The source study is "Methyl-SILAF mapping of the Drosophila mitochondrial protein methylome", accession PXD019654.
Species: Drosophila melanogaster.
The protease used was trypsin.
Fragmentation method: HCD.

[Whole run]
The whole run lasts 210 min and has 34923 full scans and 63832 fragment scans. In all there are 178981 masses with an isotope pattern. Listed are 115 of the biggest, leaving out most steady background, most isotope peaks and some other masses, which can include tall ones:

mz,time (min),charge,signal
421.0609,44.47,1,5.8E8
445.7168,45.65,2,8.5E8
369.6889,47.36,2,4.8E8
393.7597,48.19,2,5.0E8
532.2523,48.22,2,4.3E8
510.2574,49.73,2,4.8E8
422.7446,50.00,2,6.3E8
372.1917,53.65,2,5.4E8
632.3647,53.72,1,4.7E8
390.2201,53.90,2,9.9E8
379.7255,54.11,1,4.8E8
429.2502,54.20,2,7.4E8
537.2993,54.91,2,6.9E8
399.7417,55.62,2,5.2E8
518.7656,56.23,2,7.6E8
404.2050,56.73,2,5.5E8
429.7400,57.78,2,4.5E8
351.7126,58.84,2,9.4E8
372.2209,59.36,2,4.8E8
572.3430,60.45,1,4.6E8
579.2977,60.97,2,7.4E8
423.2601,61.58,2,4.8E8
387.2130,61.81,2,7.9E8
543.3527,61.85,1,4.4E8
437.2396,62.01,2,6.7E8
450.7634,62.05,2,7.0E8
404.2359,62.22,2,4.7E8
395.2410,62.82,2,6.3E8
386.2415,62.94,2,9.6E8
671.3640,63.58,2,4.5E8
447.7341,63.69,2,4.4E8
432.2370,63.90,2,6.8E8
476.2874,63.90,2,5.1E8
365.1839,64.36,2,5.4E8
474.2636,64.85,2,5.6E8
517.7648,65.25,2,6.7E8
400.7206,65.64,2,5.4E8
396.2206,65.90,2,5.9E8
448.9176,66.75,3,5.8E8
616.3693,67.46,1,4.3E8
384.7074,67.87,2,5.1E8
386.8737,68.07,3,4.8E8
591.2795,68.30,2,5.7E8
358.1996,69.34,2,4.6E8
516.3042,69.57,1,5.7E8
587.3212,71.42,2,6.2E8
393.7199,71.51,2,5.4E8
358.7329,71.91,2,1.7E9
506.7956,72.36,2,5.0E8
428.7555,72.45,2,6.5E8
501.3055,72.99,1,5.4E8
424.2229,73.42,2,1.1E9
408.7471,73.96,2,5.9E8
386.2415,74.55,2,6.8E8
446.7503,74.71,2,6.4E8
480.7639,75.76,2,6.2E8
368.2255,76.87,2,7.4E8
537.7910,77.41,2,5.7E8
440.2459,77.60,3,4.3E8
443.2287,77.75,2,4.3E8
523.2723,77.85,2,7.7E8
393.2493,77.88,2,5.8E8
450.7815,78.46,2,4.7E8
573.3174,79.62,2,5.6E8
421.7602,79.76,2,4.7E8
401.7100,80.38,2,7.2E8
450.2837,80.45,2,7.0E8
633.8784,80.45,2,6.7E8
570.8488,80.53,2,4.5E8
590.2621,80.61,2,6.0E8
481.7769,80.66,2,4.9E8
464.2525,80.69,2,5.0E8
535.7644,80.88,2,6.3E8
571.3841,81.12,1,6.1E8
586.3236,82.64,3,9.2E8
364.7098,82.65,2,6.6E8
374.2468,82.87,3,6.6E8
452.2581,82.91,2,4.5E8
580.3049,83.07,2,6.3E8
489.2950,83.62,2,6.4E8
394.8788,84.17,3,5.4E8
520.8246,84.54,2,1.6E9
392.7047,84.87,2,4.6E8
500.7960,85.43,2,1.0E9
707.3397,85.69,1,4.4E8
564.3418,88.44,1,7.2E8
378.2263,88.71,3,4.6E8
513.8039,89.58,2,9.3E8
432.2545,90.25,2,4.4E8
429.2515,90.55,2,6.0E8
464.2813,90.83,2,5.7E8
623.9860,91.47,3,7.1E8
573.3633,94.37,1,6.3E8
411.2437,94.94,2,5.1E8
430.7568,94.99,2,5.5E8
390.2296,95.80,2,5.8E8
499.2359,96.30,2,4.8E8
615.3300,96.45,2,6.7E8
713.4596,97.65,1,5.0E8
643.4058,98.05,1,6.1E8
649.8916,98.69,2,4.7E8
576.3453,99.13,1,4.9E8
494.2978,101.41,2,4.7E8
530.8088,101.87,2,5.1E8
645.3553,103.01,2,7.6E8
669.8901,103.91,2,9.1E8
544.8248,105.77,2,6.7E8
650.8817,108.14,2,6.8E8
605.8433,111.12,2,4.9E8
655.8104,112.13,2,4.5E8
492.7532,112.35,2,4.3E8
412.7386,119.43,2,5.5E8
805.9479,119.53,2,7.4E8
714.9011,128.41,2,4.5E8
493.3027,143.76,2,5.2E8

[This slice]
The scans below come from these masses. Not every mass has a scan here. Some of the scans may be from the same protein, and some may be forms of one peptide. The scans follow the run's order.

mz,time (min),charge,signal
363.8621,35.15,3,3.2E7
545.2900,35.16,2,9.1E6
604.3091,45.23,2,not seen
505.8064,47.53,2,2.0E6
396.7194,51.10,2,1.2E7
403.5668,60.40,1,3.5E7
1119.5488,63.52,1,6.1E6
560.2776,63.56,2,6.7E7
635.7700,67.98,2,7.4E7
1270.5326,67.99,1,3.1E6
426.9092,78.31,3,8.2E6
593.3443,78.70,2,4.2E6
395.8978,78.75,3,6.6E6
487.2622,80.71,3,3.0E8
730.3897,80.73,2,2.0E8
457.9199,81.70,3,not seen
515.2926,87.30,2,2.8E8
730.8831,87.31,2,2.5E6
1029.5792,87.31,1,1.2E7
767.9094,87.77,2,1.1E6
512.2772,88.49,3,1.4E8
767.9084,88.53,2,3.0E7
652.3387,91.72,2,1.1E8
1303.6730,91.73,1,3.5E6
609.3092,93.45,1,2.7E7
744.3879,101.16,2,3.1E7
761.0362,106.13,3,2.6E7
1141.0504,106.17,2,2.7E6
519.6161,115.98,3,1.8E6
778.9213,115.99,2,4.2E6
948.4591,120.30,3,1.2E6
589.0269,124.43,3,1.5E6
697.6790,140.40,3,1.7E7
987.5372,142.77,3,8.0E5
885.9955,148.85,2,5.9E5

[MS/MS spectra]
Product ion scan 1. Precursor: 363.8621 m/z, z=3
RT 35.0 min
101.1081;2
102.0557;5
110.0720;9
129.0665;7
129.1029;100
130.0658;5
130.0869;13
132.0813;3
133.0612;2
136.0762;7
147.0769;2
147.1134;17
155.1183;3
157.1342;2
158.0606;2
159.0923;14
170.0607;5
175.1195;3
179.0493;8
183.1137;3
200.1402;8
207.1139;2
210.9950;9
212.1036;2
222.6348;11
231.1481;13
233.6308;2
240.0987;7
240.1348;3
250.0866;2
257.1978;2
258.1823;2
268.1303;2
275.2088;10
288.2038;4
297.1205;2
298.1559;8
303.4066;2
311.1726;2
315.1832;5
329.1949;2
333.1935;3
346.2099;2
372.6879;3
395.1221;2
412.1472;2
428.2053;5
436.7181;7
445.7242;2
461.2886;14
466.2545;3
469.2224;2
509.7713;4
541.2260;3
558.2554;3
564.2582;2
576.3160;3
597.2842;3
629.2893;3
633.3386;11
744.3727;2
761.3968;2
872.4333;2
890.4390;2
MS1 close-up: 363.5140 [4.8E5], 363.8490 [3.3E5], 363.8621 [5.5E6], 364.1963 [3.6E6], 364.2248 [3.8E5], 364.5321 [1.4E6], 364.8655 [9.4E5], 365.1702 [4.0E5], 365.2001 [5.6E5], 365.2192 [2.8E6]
Ranked matches: {"AKEQGDWKK": 0.99}
Protein: Cytochrome c oxidase subunit 4 (COX4, Q9VIQ8)
Peak assignments: y1-H2O 129.10, y1 147.11, W immonium 159.09, y3 461.29, y1-NH3 130.09, y3^2 231.15, y5 633.34, y3-NH3^2 222.63, y2 275.21, b2 200.14, y7-H2O^2 436.72, E immonium 102.06, y8^2 509.77, y4 576.32, b6 629.29, y6-NH3^2 372.69, b2-NH3 183.11, y2-H2O 257.20, y2-NH3 258.18, y7-H2O 872.43, y6-NH3 744.37, y7 890.44, b3-H2O 311.17, y6 761.40, K immonium 101.11, y7^2 445.72

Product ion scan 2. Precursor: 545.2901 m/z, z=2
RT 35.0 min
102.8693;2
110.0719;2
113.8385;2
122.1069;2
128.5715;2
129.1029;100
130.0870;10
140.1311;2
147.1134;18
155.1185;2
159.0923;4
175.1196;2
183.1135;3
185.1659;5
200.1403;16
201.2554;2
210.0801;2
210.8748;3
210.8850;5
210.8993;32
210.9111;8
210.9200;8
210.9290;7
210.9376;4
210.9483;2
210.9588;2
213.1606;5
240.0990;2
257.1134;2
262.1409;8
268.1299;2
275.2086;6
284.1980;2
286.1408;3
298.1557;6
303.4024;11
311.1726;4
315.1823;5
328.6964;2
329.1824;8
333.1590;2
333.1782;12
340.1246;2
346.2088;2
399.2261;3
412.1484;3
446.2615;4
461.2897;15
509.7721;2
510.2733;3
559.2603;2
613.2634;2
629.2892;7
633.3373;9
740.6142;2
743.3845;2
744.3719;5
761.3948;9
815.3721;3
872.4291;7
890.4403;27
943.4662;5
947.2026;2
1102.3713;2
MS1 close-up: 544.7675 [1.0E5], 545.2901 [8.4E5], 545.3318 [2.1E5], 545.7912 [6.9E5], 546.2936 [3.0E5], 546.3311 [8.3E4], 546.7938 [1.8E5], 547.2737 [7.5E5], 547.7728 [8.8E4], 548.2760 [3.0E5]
Same neutral mass as scan 1, at another charge and at about the same time. Shared peaks include scan 1's b6, y1, y2, y3, y5, y6, y7 and y8^2.
Ranked matches: {"AKEQGDWKK": 0.99}
Protein: Cytochrome c oxidase subunit 4 (COX4, Q9VIQ8)
Peak assignments: y1-H2O 129.10, y7 890.44, y1 147.11, b2 200.14, y3 461.29, y1-NH3 130.09, y6 761.39, y5 633.34, b3 329.18, b6 629.29, y7-H2O 872.43, y2 275.21, y6-NH3 744.37, b8 943.47, W immonium 159.09, b3-H2O 311.17, b7 815.37, b2-NH3 183.11, y6-H2O 743.38, y8^2 509.77

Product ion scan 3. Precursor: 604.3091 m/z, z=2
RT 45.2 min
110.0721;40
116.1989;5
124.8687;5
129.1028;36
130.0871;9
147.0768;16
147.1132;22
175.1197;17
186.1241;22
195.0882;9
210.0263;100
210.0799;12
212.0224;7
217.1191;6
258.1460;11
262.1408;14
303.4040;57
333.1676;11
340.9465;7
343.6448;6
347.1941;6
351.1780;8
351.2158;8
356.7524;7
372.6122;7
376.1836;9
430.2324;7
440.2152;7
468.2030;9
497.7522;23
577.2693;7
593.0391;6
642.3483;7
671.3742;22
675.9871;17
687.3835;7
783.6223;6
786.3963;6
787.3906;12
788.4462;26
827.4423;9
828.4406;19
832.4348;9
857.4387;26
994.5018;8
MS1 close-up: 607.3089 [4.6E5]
Ranked matches: {"NVHGEPVVNDK": 0.99}
Protein: Iron-sulfur cluster transfer protein Nubpl (Nubpl, Q9V9M8)
Peak assignments: H immonium 110.07, y1-H2O 129.10, y8 857.44, y9^2 497.75, y1 147.11, a2 186.12, y6 671.37, y2 262.14, b3-H2O 333.17, y3 376.18, y1-NH3 130.09, b8 832.43, y9 994.50, b3 351.18

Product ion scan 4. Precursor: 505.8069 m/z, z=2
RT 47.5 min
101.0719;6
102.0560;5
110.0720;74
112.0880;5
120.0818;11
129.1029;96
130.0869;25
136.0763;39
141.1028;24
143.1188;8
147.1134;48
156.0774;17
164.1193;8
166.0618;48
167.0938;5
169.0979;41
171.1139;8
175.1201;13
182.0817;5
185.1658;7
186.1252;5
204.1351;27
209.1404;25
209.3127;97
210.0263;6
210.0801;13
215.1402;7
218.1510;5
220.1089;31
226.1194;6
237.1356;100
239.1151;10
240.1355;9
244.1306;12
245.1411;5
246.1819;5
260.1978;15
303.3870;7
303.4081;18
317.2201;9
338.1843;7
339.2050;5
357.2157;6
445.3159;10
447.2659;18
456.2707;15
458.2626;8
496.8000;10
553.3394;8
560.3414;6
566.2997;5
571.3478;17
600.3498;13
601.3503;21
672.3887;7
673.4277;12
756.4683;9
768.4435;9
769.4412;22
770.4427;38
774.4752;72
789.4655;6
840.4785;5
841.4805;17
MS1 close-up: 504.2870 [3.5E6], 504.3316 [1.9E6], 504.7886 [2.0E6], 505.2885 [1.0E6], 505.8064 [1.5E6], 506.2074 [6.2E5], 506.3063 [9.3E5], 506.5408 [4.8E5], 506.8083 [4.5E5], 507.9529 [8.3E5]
Ranked matches: {"VHTLDKIGK": 0.99}
Protein: Cytochrome c oxidase subunit 4 (COX4, Q9VIQ8)
Peak assignments: b2 237.14, y1-H2O 129.10, H immonium 110.07, y7 774.48, y1 147.11, y2 204.14, y1-NH3 130.09, a2 209.14, y8-H2O^2 447.27, y8^2 456.27, y6 673.43, parent-H2O^2 496.80, y4 445.32, y7-H2O 756.47, y3 317.22, internal TLDK 458.26, b3 338.18, internal LDK 357.22, b7-H2O 789.47, y5 560.34, y2-H2O 186.13, b5 566.30

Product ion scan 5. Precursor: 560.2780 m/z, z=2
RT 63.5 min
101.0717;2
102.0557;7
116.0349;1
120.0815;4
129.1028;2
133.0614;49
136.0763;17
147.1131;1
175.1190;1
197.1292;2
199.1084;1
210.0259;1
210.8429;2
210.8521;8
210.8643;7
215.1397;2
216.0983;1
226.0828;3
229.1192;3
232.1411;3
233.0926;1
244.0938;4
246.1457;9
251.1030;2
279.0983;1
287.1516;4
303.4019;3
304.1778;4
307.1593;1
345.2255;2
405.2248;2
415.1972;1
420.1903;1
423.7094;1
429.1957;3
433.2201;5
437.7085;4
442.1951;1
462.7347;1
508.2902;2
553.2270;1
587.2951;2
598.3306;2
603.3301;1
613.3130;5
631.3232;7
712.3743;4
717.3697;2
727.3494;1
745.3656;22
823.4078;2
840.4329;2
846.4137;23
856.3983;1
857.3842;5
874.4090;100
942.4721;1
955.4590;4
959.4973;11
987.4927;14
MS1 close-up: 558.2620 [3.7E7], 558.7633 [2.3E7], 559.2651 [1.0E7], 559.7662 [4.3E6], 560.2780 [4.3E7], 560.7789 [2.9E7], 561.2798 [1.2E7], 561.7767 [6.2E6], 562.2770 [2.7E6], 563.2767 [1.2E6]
Ranked matches: {"FREPTNEIN": 0.99}
Protein: Cytochrome c oxidase subunit 4 (COX4, Q9VIQ8)
Peak assignments: b7 874.41, y1 133.06, a7 846.41, b6 745.37, b8 987.49, a8 959.50, y2 246.15, E immonium 102.06, b5 631.32, b3 433.22, b7-NH3 857.38, b5-H2O 613.31, b2-NH3 287.15, F immonium 120.08, internal NE 244.09, b7^2 437.71, b2 304.18, y8-NH3 955.46, internal NE-H2O 226.08, y2-NH3 229.12, b7-NH3^2 429.20, a6 717.37, a3 405.22, internal EPTN 442.20, b6-H2O 727.35, y1-NH3 116.03, b5-H2O^2 307.16, internal PT 199.11, b7-H2O 856.40, internal TN 216.10, a5 603.33

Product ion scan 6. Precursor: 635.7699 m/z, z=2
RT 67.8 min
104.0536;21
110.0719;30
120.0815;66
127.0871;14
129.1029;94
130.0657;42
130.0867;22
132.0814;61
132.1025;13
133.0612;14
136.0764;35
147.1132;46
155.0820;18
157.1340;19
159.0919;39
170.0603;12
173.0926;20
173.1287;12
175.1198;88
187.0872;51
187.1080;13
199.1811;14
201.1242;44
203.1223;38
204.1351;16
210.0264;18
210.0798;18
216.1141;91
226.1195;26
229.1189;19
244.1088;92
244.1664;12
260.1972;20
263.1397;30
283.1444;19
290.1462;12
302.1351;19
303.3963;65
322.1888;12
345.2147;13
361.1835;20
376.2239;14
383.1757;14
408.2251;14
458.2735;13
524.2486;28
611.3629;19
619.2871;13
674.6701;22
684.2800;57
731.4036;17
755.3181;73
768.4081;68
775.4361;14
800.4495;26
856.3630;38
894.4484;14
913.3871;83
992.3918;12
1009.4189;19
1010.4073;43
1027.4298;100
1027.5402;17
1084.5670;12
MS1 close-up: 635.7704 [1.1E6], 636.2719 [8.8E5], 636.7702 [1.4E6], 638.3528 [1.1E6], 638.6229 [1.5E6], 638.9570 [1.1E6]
Ranked matches: {"GWNGTAC(cam)YADR": 0.99}
Protein: Cytochrome c oxidase subunit 4 (COX4, Q9VIQ8)
Peak assignments: y9 1027.43, b2 244.11, a2 216.11, y1 175.12, y8 913.39, y6 755.32, y5 684.28, y9-NH3 1010.41, W immonium 159.09, y7 856.36, Y immonium 136.08, y4 524.25, y3 361.18, y9-H2O 1009.42, y2 290.15

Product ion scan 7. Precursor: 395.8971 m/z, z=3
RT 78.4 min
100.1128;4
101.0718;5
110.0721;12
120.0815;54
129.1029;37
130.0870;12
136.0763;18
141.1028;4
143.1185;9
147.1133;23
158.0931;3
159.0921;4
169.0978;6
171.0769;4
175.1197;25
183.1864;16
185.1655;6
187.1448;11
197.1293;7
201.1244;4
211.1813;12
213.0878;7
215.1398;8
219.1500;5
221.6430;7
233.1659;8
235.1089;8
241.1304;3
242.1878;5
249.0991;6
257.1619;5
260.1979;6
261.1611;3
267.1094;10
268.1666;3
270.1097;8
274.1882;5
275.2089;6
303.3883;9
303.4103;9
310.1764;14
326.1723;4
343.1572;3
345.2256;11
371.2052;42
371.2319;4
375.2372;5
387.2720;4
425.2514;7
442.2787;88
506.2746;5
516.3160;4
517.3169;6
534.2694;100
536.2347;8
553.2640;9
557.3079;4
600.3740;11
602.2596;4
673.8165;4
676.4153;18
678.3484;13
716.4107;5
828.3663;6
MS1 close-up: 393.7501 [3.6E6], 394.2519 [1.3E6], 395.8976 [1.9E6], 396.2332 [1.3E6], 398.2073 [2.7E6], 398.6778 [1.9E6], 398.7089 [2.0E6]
Ranked matches: {"RVDYPLPAVR": 0.99}
Protein: Cytochrome c oxidase subunit 4 (COX4, Q9VIQ8)
Peak assignments: b4 534.27, y4 442.28, b3 371.21, y1 175.12, Y immonium 136.08, y3 345.23, y4^2 221.64, y4-NH3 425.25, internal PA 169.10, y2-NH3 257.16, y2 274.19, a4 506.27, internal PA-CO 141.10, y1-NH3 158.09, internal PAV 268.17

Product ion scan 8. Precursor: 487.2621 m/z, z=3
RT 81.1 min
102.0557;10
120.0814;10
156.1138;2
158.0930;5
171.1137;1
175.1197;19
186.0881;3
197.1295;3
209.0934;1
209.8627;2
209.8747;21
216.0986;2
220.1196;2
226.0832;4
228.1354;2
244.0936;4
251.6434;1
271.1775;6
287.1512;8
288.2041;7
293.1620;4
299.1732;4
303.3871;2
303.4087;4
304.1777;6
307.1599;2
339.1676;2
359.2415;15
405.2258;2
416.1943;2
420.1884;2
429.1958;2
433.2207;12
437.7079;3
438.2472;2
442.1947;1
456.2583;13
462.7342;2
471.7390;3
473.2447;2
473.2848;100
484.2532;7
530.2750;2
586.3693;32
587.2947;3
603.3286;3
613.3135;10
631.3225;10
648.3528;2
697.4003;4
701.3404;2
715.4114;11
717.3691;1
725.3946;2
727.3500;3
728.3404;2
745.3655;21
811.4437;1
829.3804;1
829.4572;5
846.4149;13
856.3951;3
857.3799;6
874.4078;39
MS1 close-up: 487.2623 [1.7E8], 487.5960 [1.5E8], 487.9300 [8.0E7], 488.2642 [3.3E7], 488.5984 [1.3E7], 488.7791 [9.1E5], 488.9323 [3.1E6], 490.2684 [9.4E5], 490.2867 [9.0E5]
Against scan 5, this peptide measures about 340.22 Da heavier. The peaks in common include scan 5's b2, b3, b5, b6, b7 and b7^2. Moved by the same mass: scan 5's y1 to 473.28 (y4 here), y2 to 586.37 (y5 here).
Ranked matches: {"FREPTNEINALR": 0.99}
Protein: Cytochrome c oxidase subunit 4 (COX4, Q9VIQ8)
Peak assignments: y4 473.28, b7 874.41, y5 586.37, b6 745.37, y1 175.12, y3 359.24, y4-NH3 456.26, a7 846.41, b3 433.22, y6 715.41, b5-H2O 613.31, b5 631.32, F immonium 120.08, E immonium 102.06, b2-NH3 287.15, internal REPT 484.25, y2 288.20, y2-NH3 271.18, b7-NH3 857.38, b2 304.18, y7 829.46, y1-NH3 158.09, internal INA 299.17, internal NE-H2O 226.08, internal NE 244.09, y6-H2O 697.40, internal NA 186.09, a5 603.33, b7^2 437.71, b6-H2O 727.35, b7-H2O 856.40, b4 530.28, a3 405.23, internal TN 216.10, b5-H2O^2 307.16, internal IN 228.14, b7-NH3^2 429.20, b6-NH3 728.34, b3-NH3 416.19, internal EPTN 442.19, a6 717.37, y7-H2O 811.44

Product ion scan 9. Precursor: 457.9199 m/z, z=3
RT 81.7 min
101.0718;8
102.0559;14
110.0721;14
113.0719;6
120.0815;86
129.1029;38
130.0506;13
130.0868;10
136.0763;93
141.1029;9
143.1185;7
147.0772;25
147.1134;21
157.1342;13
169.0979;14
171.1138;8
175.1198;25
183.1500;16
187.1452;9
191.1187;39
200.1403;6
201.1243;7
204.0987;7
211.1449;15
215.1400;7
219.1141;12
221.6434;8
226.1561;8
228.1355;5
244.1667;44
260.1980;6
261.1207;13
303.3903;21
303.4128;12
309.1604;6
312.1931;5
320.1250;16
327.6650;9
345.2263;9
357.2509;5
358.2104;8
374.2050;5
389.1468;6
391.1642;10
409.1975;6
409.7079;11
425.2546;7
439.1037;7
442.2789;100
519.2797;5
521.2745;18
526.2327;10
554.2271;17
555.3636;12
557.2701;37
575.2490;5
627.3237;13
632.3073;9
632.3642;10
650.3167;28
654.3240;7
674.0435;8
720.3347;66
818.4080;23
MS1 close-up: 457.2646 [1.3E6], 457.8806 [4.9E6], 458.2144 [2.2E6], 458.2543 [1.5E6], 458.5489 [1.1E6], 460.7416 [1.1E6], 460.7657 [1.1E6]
Relative to scan 7, this peptide measures about 186.07 Da heavier. Shared peaks include scan 7's y1, y3, y4 and y4^2. Moved by the same mass: scan 7's b3 to 557.27 (b5 here), b4 to 720.33 (b6 here).
Ranked matches: {"ADRVDYPLPAVR": 0.99}
Protein: Cytochrome c oxidase subunit 4 (COX4, Q9VIQ8)
Peak assignments: y4 442.28, Y immonium 136.08, b6 720.33, b5 557.27, y1 175.12, y5 555.36, y3 345.23, y4^2 221.64, y4-NH3 425.25, b7^2 409.20

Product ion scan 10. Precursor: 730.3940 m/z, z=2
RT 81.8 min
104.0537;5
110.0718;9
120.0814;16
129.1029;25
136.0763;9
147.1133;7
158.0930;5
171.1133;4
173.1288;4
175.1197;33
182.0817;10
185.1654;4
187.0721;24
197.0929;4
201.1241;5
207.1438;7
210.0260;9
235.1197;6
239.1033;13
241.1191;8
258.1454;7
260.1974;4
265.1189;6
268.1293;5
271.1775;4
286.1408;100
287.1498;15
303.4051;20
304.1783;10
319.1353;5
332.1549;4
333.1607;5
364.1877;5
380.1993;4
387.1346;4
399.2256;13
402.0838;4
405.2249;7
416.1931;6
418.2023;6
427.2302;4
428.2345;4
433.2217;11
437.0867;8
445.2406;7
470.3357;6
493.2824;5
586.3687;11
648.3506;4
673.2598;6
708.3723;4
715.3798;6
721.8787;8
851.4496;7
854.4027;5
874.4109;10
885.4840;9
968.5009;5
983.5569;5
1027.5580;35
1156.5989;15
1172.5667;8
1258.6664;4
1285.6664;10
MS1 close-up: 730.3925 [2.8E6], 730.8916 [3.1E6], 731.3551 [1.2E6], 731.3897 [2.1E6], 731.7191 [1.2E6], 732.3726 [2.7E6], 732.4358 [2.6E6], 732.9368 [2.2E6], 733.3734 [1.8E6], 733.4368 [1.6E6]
Same neutral mass as scan 8, at another charge. Shared peaks include scan 8's b2, b3, b7, y1 and y5.
Ranked matches: {"FREPTNEINALR": 0.90}
Protein: Cytochrome c oxidase subunit 4 (COX4, Q9VIQ8)
Peak assignments: y9 1027.56, y1 175.12, F immonium 120.08, y10 1156.60, b2-NH3 287.15, b3 433.22, y5 586.37, b2 304.18, b11 1285.67, b7 874.41, parent-NH3^2 721.88, b10 1172.57, a3 405.22, b3-NH3 416.19, y1-NH3 158.09, y2-NH3 271.18

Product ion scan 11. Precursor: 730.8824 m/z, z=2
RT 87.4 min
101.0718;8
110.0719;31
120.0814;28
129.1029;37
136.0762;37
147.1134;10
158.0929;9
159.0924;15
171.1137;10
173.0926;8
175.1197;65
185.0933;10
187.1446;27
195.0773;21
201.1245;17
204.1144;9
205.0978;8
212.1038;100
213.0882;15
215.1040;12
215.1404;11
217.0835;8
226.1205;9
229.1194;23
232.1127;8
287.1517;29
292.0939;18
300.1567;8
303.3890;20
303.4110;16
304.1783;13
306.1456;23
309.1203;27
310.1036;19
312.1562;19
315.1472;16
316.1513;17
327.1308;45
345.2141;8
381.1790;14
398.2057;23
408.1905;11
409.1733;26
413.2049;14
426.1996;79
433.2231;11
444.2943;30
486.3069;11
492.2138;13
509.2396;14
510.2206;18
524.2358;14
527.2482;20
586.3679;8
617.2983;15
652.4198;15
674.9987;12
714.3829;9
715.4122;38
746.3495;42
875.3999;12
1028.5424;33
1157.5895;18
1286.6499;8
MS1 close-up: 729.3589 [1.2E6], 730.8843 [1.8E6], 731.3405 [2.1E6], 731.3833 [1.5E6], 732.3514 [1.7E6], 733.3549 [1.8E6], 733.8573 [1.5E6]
Relative to scan 10, this peptide measures about 0.98 Da heavier. Recurring here: scan 10's b2, b3, y1 and y5. Moved by the same mass: scan 10's b7 to 875.40, b11 to 1286.65, y9 to 1028.54, y10 to 1157.59.
Ranked matches: {"FREPTN(deam)EINALR": 0.75, "other": 0.25}
Protein: Cytochrome c oxidase subunit 4 (COX4, Q9VIQ8), if the peptide is right
Peak assignments: y1 175.12, b6 746.35, y6 715.41, y9 1028.54, b2-NH3 287.15, F immonium 120.08, y10 1157.59, b2 304.18, b7 875.40, b3 433.22, y1-NH3 158.09, b11 1286.65, y5 586.37

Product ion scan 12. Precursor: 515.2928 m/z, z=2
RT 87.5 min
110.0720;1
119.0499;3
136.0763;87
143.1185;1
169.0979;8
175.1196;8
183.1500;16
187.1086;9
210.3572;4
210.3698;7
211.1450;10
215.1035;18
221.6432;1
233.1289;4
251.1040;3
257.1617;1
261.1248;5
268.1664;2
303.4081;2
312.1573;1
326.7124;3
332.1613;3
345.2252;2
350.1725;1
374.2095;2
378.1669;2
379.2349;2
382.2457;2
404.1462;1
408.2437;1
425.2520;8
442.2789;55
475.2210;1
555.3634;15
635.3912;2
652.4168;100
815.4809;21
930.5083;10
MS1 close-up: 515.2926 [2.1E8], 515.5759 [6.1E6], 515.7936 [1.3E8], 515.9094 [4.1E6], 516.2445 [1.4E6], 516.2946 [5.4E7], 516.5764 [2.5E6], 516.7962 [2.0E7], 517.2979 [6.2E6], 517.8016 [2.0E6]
Against scan 7, this peptide measures about 156.10 Da lighter. Recurring here: that scan's y1, y3, y4 and y4^2. Shifted by that mass: scan 7's b3 to 215.10 (b2 here), b4 to 378.17 (b3 here).
Ranked matches: {"VDYPLPAVR": 0.99}
Protein: Cytochrome c oxidase subunit 4 (COX4, Q9VIQ8)
Peak assignments: y6 652.42, Y immonium 136.08, y4 442.28, y7 815.48, b2 215.10, internal PL-CO 183.15, y5 555.36, internal PL 211.15, y8 930.51, a2 187.11, y1 175.12, y4-NH3 425.25, internal PA 169.10, internal YP 261.12, internal YP-CO 233.13, y6^2 326.71, y6-NH3 635.39, b3 378.17, internal YPL 374.21, internal PAV 268.17, y3 345.23, internal PLPA 379.23, y4^2 221.64, y7^2 408.24, a3 350.17, b4 475.22, y2-NH3 257.16

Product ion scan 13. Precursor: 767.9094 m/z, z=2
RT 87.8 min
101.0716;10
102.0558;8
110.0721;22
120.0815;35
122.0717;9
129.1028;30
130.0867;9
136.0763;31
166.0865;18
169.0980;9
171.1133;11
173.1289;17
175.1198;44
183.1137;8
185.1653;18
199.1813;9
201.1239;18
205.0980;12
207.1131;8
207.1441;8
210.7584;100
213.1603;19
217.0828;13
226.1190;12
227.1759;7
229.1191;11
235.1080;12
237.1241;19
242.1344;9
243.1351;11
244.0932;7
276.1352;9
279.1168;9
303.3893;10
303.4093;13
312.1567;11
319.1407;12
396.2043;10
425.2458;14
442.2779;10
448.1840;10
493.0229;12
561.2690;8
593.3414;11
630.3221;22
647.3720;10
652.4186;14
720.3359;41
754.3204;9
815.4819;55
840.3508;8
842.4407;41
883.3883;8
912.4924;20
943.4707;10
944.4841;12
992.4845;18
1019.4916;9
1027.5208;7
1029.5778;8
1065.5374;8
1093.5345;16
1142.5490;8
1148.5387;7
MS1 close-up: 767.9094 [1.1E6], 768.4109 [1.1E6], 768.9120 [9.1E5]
Compared with scan 9, this peptide measures about 163.07 Da heavier. Shared peaks include scan 9's y1 and y4. Shifted by that mass: that scan's b5 to 720.34 (b6 here), b6 to 883.39 (b7 here).
Ranked matches: {"YADRVDYPLPAVR": 0.99}
Protein: Cytochrome c oxidase subunit 4 (COX4, Q9VIQ8)
Peak assignments: y7 815.48, y1 175.12, b6 720.34, Y immonium 136.08, y8-H2O 912.49, b9 1093.53, y4-NH3 425.25, y6 652.42, b2 235.11, y10^2 593.34, y4 442.28, y9 1029.58, a9 1065.54, a2 207.11, b7 883.39

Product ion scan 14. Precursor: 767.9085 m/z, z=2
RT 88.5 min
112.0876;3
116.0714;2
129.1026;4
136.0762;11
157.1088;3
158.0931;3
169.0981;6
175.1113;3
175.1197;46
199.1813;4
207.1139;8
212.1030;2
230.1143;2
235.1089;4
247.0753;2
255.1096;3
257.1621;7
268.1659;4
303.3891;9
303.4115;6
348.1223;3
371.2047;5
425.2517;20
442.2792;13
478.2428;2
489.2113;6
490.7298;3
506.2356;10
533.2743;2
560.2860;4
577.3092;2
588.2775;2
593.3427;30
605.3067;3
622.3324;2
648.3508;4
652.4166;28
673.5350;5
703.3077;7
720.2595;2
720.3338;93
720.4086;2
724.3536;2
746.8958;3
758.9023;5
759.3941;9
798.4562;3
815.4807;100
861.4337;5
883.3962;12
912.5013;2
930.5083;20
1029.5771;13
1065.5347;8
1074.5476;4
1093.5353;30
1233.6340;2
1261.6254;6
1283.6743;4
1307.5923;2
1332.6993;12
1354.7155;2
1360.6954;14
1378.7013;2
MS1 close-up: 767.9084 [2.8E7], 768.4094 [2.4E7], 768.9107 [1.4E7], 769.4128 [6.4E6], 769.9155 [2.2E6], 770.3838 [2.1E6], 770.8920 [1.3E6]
Same precursor as scan 13. The peaks in common include scan 13's b7, b9, y1, y4, y6, y7, y9 and y10^2.
Ranked matches: {"YADRVDYPLPAVR": 0.99}
Protein: Cytochrome c oxidase subunit 4 (COX4, Q9VIQ8)
Peak assignments: y7 815.48, b6 720.33, y1 175.12, y10^2 593.34, b9 1093.54, y6 652.42, y4-NH3 425.25, y8 930.51, b12 1360.70, y4 442.28, y9 1029.58, a12 1332.70, b7 883.40, Y immonium 136.08, b4 506.24, parent-NH3^2 759.39, a9 1065.53, a2 207.11, y2-NH3 257.16, b6-NH3 703.31, internal PA 169.10, b11 1261.63, b4-NH3 489.21, parent-H2O^2 758.90, internal DRV 371.20, y11-NH3 1283.67, internal PAV 268.17, b2 235.11, b8^2 490.73, y1-NH3 158.09, b5 605.31, y7-NH3 798.46, R-NH3 immonium 112.09, y1-H2O 157.11, y12-NH3 1354.72, b5-NH3 588.28, a5 577.31, a4 478.24, a11 1233.63, y8-H2O 912.50

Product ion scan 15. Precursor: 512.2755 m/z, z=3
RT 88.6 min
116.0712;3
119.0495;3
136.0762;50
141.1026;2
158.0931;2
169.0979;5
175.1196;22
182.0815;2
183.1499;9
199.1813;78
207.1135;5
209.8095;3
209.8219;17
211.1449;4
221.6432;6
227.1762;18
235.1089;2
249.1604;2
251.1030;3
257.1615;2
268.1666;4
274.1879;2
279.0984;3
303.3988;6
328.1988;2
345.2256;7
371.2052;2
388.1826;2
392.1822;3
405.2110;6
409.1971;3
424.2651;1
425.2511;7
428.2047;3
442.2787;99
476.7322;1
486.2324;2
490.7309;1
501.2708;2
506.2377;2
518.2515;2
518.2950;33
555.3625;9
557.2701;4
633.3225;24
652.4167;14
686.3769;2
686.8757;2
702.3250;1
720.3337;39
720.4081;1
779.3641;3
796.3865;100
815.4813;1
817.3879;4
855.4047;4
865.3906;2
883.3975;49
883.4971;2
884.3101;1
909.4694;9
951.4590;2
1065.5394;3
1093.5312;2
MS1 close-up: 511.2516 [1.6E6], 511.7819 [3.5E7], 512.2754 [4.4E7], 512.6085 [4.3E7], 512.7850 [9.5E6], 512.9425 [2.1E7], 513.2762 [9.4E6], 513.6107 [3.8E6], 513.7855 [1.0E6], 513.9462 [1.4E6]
Same neutral mass as scan 13, at another charge. The peaks in common include that scan's b2, b6, b7, b9, y1, y4, y6 and y7.
Ranked matches: {"YADRVDYPLPAVR": 0.99}
Protein: Cytochrome c oxidase subunit 4 (COX4, Q9VIQ8)
Peak assignments: y4 442.28, Y immonium 136.08, b7 883.40, b6 720.33, y1 175.12, y6 652.42, internal PL-CO 183.15, y5 555.36, y3 345.23, y4-NH3 425.25, y4^2 221.64, internal PA 169.10, a2 207.11, a7 855.40, internal PAV 268.17, internal PL 211.14, internal DY 279.10, a9 1065.54, internal DY-CO 251.10, internal PA-CO 141.10, b9 1093.53, y2-NH3 257.16, internal DRVD 486.23, b2 235.11, b4 506.24, y2 274.19, y1-NH3 158.09, b7-H2O 865.39, y3-NH3 328.20, y12^2 M+1 686.88, internal DRV 371.21, y12^2 686.38, y7 815.48, y4-H2O 424.27, b6-H2O 702.33, b8^2 490.73

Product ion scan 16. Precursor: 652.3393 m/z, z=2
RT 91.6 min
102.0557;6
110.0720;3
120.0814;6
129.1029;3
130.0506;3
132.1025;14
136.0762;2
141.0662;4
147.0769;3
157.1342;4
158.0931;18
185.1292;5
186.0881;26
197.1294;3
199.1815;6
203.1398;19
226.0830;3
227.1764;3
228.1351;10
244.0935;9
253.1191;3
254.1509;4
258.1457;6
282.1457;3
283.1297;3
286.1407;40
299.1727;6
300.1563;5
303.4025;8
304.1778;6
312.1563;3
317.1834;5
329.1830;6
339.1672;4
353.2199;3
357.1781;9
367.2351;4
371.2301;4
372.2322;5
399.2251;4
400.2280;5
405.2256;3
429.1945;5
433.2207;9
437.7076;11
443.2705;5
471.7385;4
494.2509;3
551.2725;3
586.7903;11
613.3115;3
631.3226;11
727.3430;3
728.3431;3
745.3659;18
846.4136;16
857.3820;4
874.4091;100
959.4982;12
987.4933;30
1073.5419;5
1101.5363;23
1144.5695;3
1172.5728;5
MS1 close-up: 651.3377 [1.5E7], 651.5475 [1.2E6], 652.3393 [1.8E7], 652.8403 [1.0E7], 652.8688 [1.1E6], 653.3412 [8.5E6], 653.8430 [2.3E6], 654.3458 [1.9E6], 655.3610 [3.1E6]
Compared with scan 8, this peptide measures about 156.10 Da lighter. Shared peaks include scan 8's b2, b3, b5, b6, b7 and b7^2. Moved by the same mass: that scan's y2 to 132.10 (y1 here), y3 to 203.14 (y2 here), y4 to 317.18 (y3 here).
Ranked matches: {"FREPTNEINAL": 0.99}
Protein: Cytochrome c oxidase subunit 4 (COX4, Q9VIQ8)
Peak assignments: b7 874.41, b8 987.49, internal NA 186.09, b9 1101.54, y2 203.14, b6 745.37, internal NA-CO 158.09, a7 846.41, y1 132.10, a8 959.50, b5 631.32, b10^2 586.79, b7^2 437.71, internal IN 228.14, internal NE 244.09, internal NEI 357.18, b3 433.22, b2 304.18, F immonium 120.08, E immonium 102.06, y3-H2O 299.17, y3-NH3 300.16, b10 1172.57, y3 317.18, y2-H2O 185.13, a9 1073.54, b7-NH3^2 429.19, b7-NH3 857.38, internal NEI-H2O 339.17, b9^2 551.27, b6-NH3 728.34, a3 405.23, b5-H2O 613.31, b8^2 494.25, internal NE-H2O 226.08

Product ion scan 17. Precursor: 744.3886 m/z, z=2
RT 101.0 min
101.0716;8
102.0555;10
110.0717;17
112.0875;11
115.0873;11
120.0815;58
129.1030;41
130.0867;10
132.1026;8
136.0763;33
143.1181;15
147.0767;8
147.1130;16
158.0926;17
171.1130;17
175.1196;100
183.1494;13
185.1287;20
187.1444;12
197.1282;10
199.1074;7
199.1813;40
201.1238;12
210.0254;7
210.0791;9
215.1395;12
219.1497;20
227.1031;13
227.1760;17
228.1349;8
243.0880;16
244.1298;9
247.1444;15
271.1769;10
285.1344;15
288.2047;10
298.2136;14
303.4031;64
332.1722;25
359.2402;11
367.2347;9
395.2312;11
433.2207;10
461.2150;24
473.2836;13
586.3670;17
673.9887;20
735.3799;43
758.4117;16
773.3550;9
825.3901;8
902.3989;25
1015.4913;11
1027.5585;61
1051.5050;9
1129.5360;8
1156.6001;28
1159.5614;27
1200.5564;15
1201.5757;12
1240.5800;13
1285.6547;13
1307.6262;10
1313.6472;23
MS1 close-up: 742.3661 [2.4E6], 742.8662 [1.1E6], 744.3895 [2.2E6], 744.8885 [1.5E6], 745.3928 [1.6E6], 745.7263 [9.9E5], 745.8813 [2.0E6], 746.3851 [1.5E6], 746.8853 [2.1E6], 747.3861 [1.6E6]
Relative to scan 10, the neutral mass is about 27.99 Da heavier. The peaks in common include scan 10's y1, y5, y9 and y10. Shifted by that mass: scan 10's b2 to 332.17, b3 to 461.22, b7 to 902.40, b10 to 1200.56, b11 to 1313.65.
Ranked matches: {"(fo)-FREPTNEINALR": 0.75, "other": 0.25}
Protein: Cytochrome c oxidase subunit 4 (COX4, Q9VIQ8), if the peptide is right
Peak assignments: y1 175.12, y9 1027.56, F immonium 120.08, parent-H2O^2 735.38, y10 1156.60, b2 332.17, b7 902.40, b3 461.22, b11 1313.65, internal AL 185.13, y5 586.37, y1-NH3 158.09, internal PT-CO 171.11, b10 1200.56, a11 1285.65, internal EP 227.10, y4 473.28, y3 359.24, R-NH3 immonium 112.09, b8 1015.49, y2-NH3 271.18, E immonium 102.06, y2 288.20, a3 433.22, b6 773.36, internal IN 228.13, b9 1129.54, internal PT 199.11

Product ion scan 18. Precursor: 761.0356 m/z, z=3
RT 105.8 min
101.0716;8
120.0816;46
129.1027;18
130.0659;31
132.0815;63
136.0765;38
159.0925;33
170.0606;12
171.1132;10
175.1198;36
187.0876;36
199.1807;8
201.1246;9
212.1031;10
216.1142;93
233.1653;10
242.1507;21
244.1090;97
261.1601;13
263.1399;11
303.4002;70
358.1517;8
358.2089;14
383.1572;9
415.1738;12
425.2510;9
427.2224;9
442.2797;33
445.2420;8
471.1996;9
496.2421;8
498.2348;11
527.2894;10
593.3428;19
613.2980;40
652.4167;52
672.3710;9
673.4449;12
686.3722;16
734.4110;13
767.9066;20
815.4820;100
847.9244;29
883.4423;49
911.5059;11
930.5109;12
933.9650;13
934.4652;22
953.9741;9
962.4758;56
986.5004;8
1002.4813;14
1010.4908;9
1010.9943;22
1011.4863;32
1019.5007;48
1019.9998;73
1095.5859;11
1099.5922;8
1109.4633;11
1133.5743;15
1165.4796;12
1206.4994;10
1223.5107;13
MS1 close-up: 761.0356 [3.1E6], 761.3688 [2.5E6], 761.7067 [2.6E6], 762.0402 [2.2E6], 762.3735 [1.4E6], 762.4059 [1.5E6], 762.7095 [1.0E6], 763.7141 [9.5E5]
Compared with scan 15, the neutral mass is about 746.28 Da heavier. Shared peaks include that scan's y1, y4, y6, y7 and y12^2.
Ranked matches: {"GWNGTAC(cam)YADRVDYPLPAVR": 0.99}
Protein: Cytochrome c oxidase subunit 4 (COX4, Q9VIQ8)
Peak assignments: y7 815.48, b2 244.11, a2 216.11, y18^2 M+1 1020.00, y17^2 962.48, y6 652.42, y15^2 883.44, y18^2 1019.50, Y immonium 136.08, y1 175.12, y4 442.28, W immonium 159.09, y14^2 847.92, y18-NH3^2 1010.99, y16^2 M+1 934.47, y13^2 767.91, y10^2 593.34, y12^2 686.37, y16^2 933.97, b4 415.17, y8 930.51, internal AV 171.11, y4-NH3 425.25, y18-H2O^2 1010.49, b3 358.15

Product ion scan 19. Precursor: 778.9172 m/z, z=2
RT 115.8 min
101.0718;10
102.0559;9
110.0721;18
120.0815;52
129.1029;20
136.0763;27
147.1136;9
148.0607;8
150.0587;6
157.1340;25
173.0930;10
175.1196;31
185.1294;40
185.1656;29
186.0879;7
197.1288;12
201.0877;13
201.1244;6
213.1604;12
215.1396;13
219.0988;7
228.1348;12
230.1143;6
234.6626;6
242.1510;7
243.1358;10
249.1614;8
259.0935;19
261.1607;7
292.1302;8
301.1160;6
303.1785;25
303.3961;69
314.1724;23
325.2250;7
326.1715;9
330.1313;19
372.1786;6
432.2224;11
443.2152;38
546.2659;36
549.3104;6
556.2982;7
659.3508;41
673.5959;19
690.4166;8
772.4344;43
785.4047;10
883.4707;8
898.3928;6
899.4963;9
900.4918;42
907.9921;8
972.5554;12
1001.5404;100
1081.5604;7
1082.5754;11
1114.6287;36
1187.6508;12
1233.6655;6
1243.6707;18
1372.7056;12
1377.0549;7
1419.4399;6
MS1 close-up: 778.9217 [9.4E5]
Ranked matches: {"LAEEITQILNEQR": 0.99}
Protein: Iron-sulfur cluster transfer protein Nubpl (Nubpl, Q9V9M8)
Peak assignments: y8 1001.54, y6 772.43, y7 900.49, y5 659.35, b2 185.13, b4 443.22, y4 546.27, y9 1114.63, y1 175.12, a2 157.13, y2 303.18, b3 314.17, internal EE 259.09, internal AEE 330.13, y10 1243.67, internal AE 201.09, internal IT 215.14, internal IT-H2O 197.13, y11 1372.71, internal LN 228.13, y3 432.22, Q immonium 101.07, internal EI 243.14, internal AE-CO 173.09, b7 785.40, E immonium 102.06, y7-NH3 883.47, b5 556.30, internal QI 242.15, internal EEI 372.18, internal TQ 230.11

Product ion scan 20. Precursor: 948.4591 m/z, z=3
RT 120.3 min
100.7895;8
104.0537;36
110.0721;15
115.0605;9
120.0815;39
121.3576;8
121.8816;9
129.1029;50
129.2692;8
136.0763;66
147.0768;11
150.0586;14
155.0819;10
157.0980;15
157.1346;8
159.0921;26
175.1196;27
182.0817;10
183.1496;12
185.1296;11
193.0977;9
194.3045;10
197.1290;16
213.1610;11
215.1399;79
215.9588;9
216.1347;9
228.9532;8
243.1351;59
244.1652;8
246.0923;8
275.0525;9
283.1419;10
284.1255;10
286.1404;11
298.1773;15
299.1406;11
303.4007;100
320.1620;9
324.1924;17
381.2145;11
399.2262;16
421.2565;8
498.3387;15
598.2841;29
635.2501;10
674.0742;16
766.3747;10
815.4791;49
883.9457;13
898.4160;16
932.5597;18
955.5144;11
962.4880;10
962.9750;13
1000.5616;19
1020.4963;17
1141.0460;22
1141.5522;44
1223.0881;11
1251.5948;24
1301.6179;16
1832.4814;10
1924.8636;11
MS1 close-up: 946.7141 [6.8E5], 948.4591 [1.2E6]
Ranked matches: {"EIVGYGWN(deam)GTAC(cam)YADRVDYPLPAVR": 0.35, "other": 0.65}
Protein: Cytochrome c oxidase subunit 4 (COX4, Q9VIQ8), if the peptide is right
Peak assignments: a2 215.14, Y immonium 136.08, b2 243.14, y7 815.48, y20^2 1141.55, y1 175.12, W immonium 159.09, y22^2 1251.59, b3-H2O 324.19, b4 399.23, y21^2 1223.09, b4-H2O 381.21, y17^2 962.49, internal VGY 320.16

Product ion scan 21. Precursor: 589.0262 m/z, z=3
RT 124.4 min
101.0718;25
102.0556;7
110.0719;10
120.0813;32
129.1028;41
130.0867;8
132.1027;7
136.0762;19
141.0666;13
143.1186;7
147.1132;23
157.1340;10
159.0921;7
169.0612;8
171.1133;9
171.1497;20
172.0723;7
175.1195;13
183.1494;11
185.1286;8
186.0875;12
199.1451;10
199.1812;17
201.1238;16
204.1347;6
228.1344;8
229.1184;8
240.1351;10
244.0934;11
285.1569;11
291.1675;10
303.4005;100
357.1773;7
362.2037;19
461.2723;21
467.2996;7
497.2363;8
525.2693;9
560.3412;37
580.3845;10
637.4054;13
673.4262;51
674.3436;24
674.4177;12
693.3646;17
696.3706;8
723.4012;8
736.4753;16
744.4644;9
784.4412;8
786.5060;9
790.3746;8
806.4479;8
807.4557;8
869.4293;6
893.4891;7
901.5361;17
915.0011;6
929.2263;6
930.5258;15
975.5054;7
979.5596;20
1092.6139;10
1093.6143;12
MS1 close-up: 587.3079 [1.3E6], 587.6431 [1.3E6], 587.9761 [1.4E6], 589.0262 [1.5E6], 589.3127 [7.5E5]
Ranked matches: {"KQPIIGVQDIIVVASGK": 0.99}
Protein: Iron-sulfur cluster transfer protein Nubpl (Nubpl, Q9V9M8)
Peak assignments: y7 673.43, y1-H2O 129.10, y6 560.34, Q immonium 101.07, y1 147.11, y5 461.27, b9 979.56, y4 362.20, y9 901.54, b7 736.48, b6 637.41, internal GVQ 285.16, b5 580.38, b2-NH3 240.14, y3 291.17, y8 786.51, y1-NH3 130.09, b4 467.30, internal QDI 357.18, y2 204.13

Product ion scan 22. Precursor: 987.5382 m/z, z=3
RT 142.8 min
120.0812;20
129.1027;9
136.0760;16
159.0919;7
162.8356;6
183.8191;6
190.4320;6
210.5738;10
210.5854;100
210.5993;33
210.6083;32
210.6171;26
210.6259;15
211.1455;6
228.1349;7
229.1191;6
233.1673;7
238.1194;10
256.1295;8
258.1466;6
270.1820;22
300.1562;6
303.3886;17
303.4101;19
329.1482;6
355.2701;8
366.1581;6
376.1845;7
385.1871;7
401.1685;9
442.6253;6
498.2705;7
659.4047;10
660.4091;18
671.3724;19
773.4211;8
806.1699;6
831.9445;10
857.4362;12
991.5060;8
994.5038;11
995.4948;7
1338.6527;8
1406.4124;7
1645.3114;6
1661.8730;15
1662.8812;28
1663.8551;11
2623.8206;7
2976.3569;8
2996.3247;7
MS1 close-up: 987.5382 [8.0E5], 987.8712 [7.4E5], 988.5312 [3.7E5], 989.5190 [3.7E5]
Ranked matches: {"VGLLDGDIFGPTIPLLMNVHGEPVVNDK selected as M+1": 0.90}
Protein: Iron-sulfur cluster transfer protein Nubpl (Nubpl, Q9V9M8)
Peak assignments: y15 M+1 1662.88, b3 270.18, F immonium 120.08, y6 671.37, y15 1661.87, y8 857.44, y9 994.50, a2 129.10, y12 1338.65, y3 376.18

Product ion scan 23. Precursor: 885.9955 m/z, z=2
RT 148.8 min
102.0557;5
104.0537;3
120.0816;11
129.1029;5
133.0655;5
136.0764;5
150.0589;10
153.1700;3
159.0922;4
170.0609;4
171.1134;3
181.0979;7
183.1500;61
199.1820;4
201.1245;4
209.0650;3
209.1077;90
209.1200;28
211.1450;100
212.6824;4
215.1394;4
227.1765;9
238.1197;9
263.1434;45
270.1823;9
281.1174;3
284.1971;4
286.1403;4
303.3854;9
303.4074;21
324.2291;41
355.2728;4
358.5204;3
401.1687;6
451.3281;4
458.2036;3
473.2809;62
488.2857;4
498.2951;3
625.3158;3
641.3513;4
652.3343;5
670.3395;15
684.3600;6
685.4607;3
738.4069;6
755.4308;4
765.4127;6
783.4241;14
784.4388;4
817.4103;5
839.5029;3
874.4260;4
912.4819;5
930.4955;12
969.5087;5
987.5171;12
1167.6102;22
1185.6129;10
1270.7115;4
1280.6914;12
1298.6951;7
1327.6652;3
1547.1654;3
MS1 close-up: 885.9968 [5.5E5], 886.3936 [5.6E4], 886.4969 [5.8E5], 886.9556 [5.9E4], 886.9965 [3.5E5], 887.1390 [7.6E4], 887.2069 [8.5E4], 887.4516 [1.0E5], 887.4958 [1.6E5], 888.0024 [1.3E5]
Ranked matches: {"VGLLDGDIFGPTIPLLM": 0.99}
Protein: Iron-sulfur cluster transfer protein Nubpl (Nubpl, Q9V9M8)
Peak assignments: y4 473.28, y2 263.14, internal IPL 324.23, b12-H2O 1167.61, b7 670.34, b8 783.42, b10 987.52, b13-H2O 1280.69, b9 930.50, F immonium 120.08, b12 1185.61, y1 150.06, b3 270.18, b13 1298.70, internal LDGD 401.17, b8-H2O 765.41, b9-H2O 912.48, a2 129.10, b10-H2O 969.51, b7-H2O 652.33, a8 755.43, a13 1270.71, internal GLL 284.20, internal LDG 286.14, M immonium 104.05, b5 498.30

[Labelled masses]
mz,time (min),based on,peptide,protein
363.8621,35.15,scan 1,AKEQGDWKK,COX4
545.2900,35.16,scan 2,AKEQGDWKK,COX4
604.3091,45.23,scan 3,NVHGEPVVNDK,Nubpl
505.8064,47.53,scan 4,VHTLDKIGK,COX4
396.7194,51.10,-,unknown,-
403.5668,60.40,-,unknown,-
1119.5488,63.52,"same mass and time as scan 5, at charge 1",FREPTNEIN,COX4
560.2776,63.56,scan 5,FREPTNEIN,COX4
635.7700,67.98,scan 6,GWNGTAC(cam)YADR,COX4
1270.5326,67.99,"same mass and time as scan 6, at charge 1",GWNGTAC(cam)YADR,COX4
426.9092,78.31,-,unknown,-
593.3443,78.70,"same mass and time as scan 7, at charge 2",RVDYPLPAVR,COX4
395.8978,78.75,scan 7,RVDYPLPAVR,COX4
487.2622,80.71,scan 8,FREPTNEINALR,COX4
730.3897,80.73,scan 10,FREPTNEINALR,COX4
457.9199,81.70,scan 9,ADRVDYPLPAVR,COX4
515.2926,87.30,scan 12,VDYPLPAVR,COX4
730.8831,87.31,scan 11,FREPTN(deam)EINALR (uncertain),"COX4, if the peptide is right"
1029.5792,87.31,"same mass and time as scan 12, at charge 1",VDYPLPAVR,COX4
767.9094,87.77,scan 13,YADRVDYPLPAVR,COX4
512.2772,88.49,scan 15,YADRVDYPLPAVR,COX4
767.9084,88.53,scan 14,YADRVDYPLPAVR,COX4
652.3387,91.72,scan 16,FREPTNEINAL,COX4
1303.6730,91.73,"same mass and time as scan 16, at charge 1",FREPTNEINAL,COX4
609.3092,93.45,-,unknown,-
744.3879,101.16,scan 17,(fo)-FREPTNEINALR (uncertain),"COX4, if the peptide is right"
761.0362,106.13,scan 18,GWNGTAC(cam)YADRVDYPLPAVR,COX4
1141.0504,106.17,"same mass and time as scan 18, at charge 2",GWNGTAC(cam)YADRVDYPLPAVR,COX4
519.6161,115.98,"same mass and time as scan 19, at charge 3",LAEEITQILNEQR,Nubpl
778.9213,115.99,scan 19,LAEEITQILNEQR,Nubpl
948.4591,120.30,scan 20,EIVGYGWN(deam)GTAC(cam)YADRVDYPLPAVR (only a guess),"COX4, if the peptide is right"
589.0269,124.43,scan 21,KQPIIGVQDIIVVASGK,Nubpl
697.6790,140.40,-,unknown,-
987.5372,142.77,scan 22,VGLLDGDIFGPTIPLLMNVHGEPVVNDK selected as M+1,Nubpl
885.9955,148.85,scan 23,VGLLDGDIFGPTIPLLM,Nubpl

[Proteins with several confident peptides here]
- Scans 1, 2, 4, 5, 6, 7, 8, 9, 10, 12, 13, 14, 15, 16 and 18: 11 peptides of Cytochrome c oxidase subunit 4 (COX4, Q9VIQ8). These scans cover residues 30-38 and 45-85 of its 182 residues. Scans 11, 17 and 20 may belong here too.
- Scans 3, 19, 21, 22 and 23: 5 peptides of Iron-sulfur cluster transfer protein Nubpl (Nubpl, Q9V9M8). These scans cover residues 32-48, 71-98 and 271-283 of its 293 residues.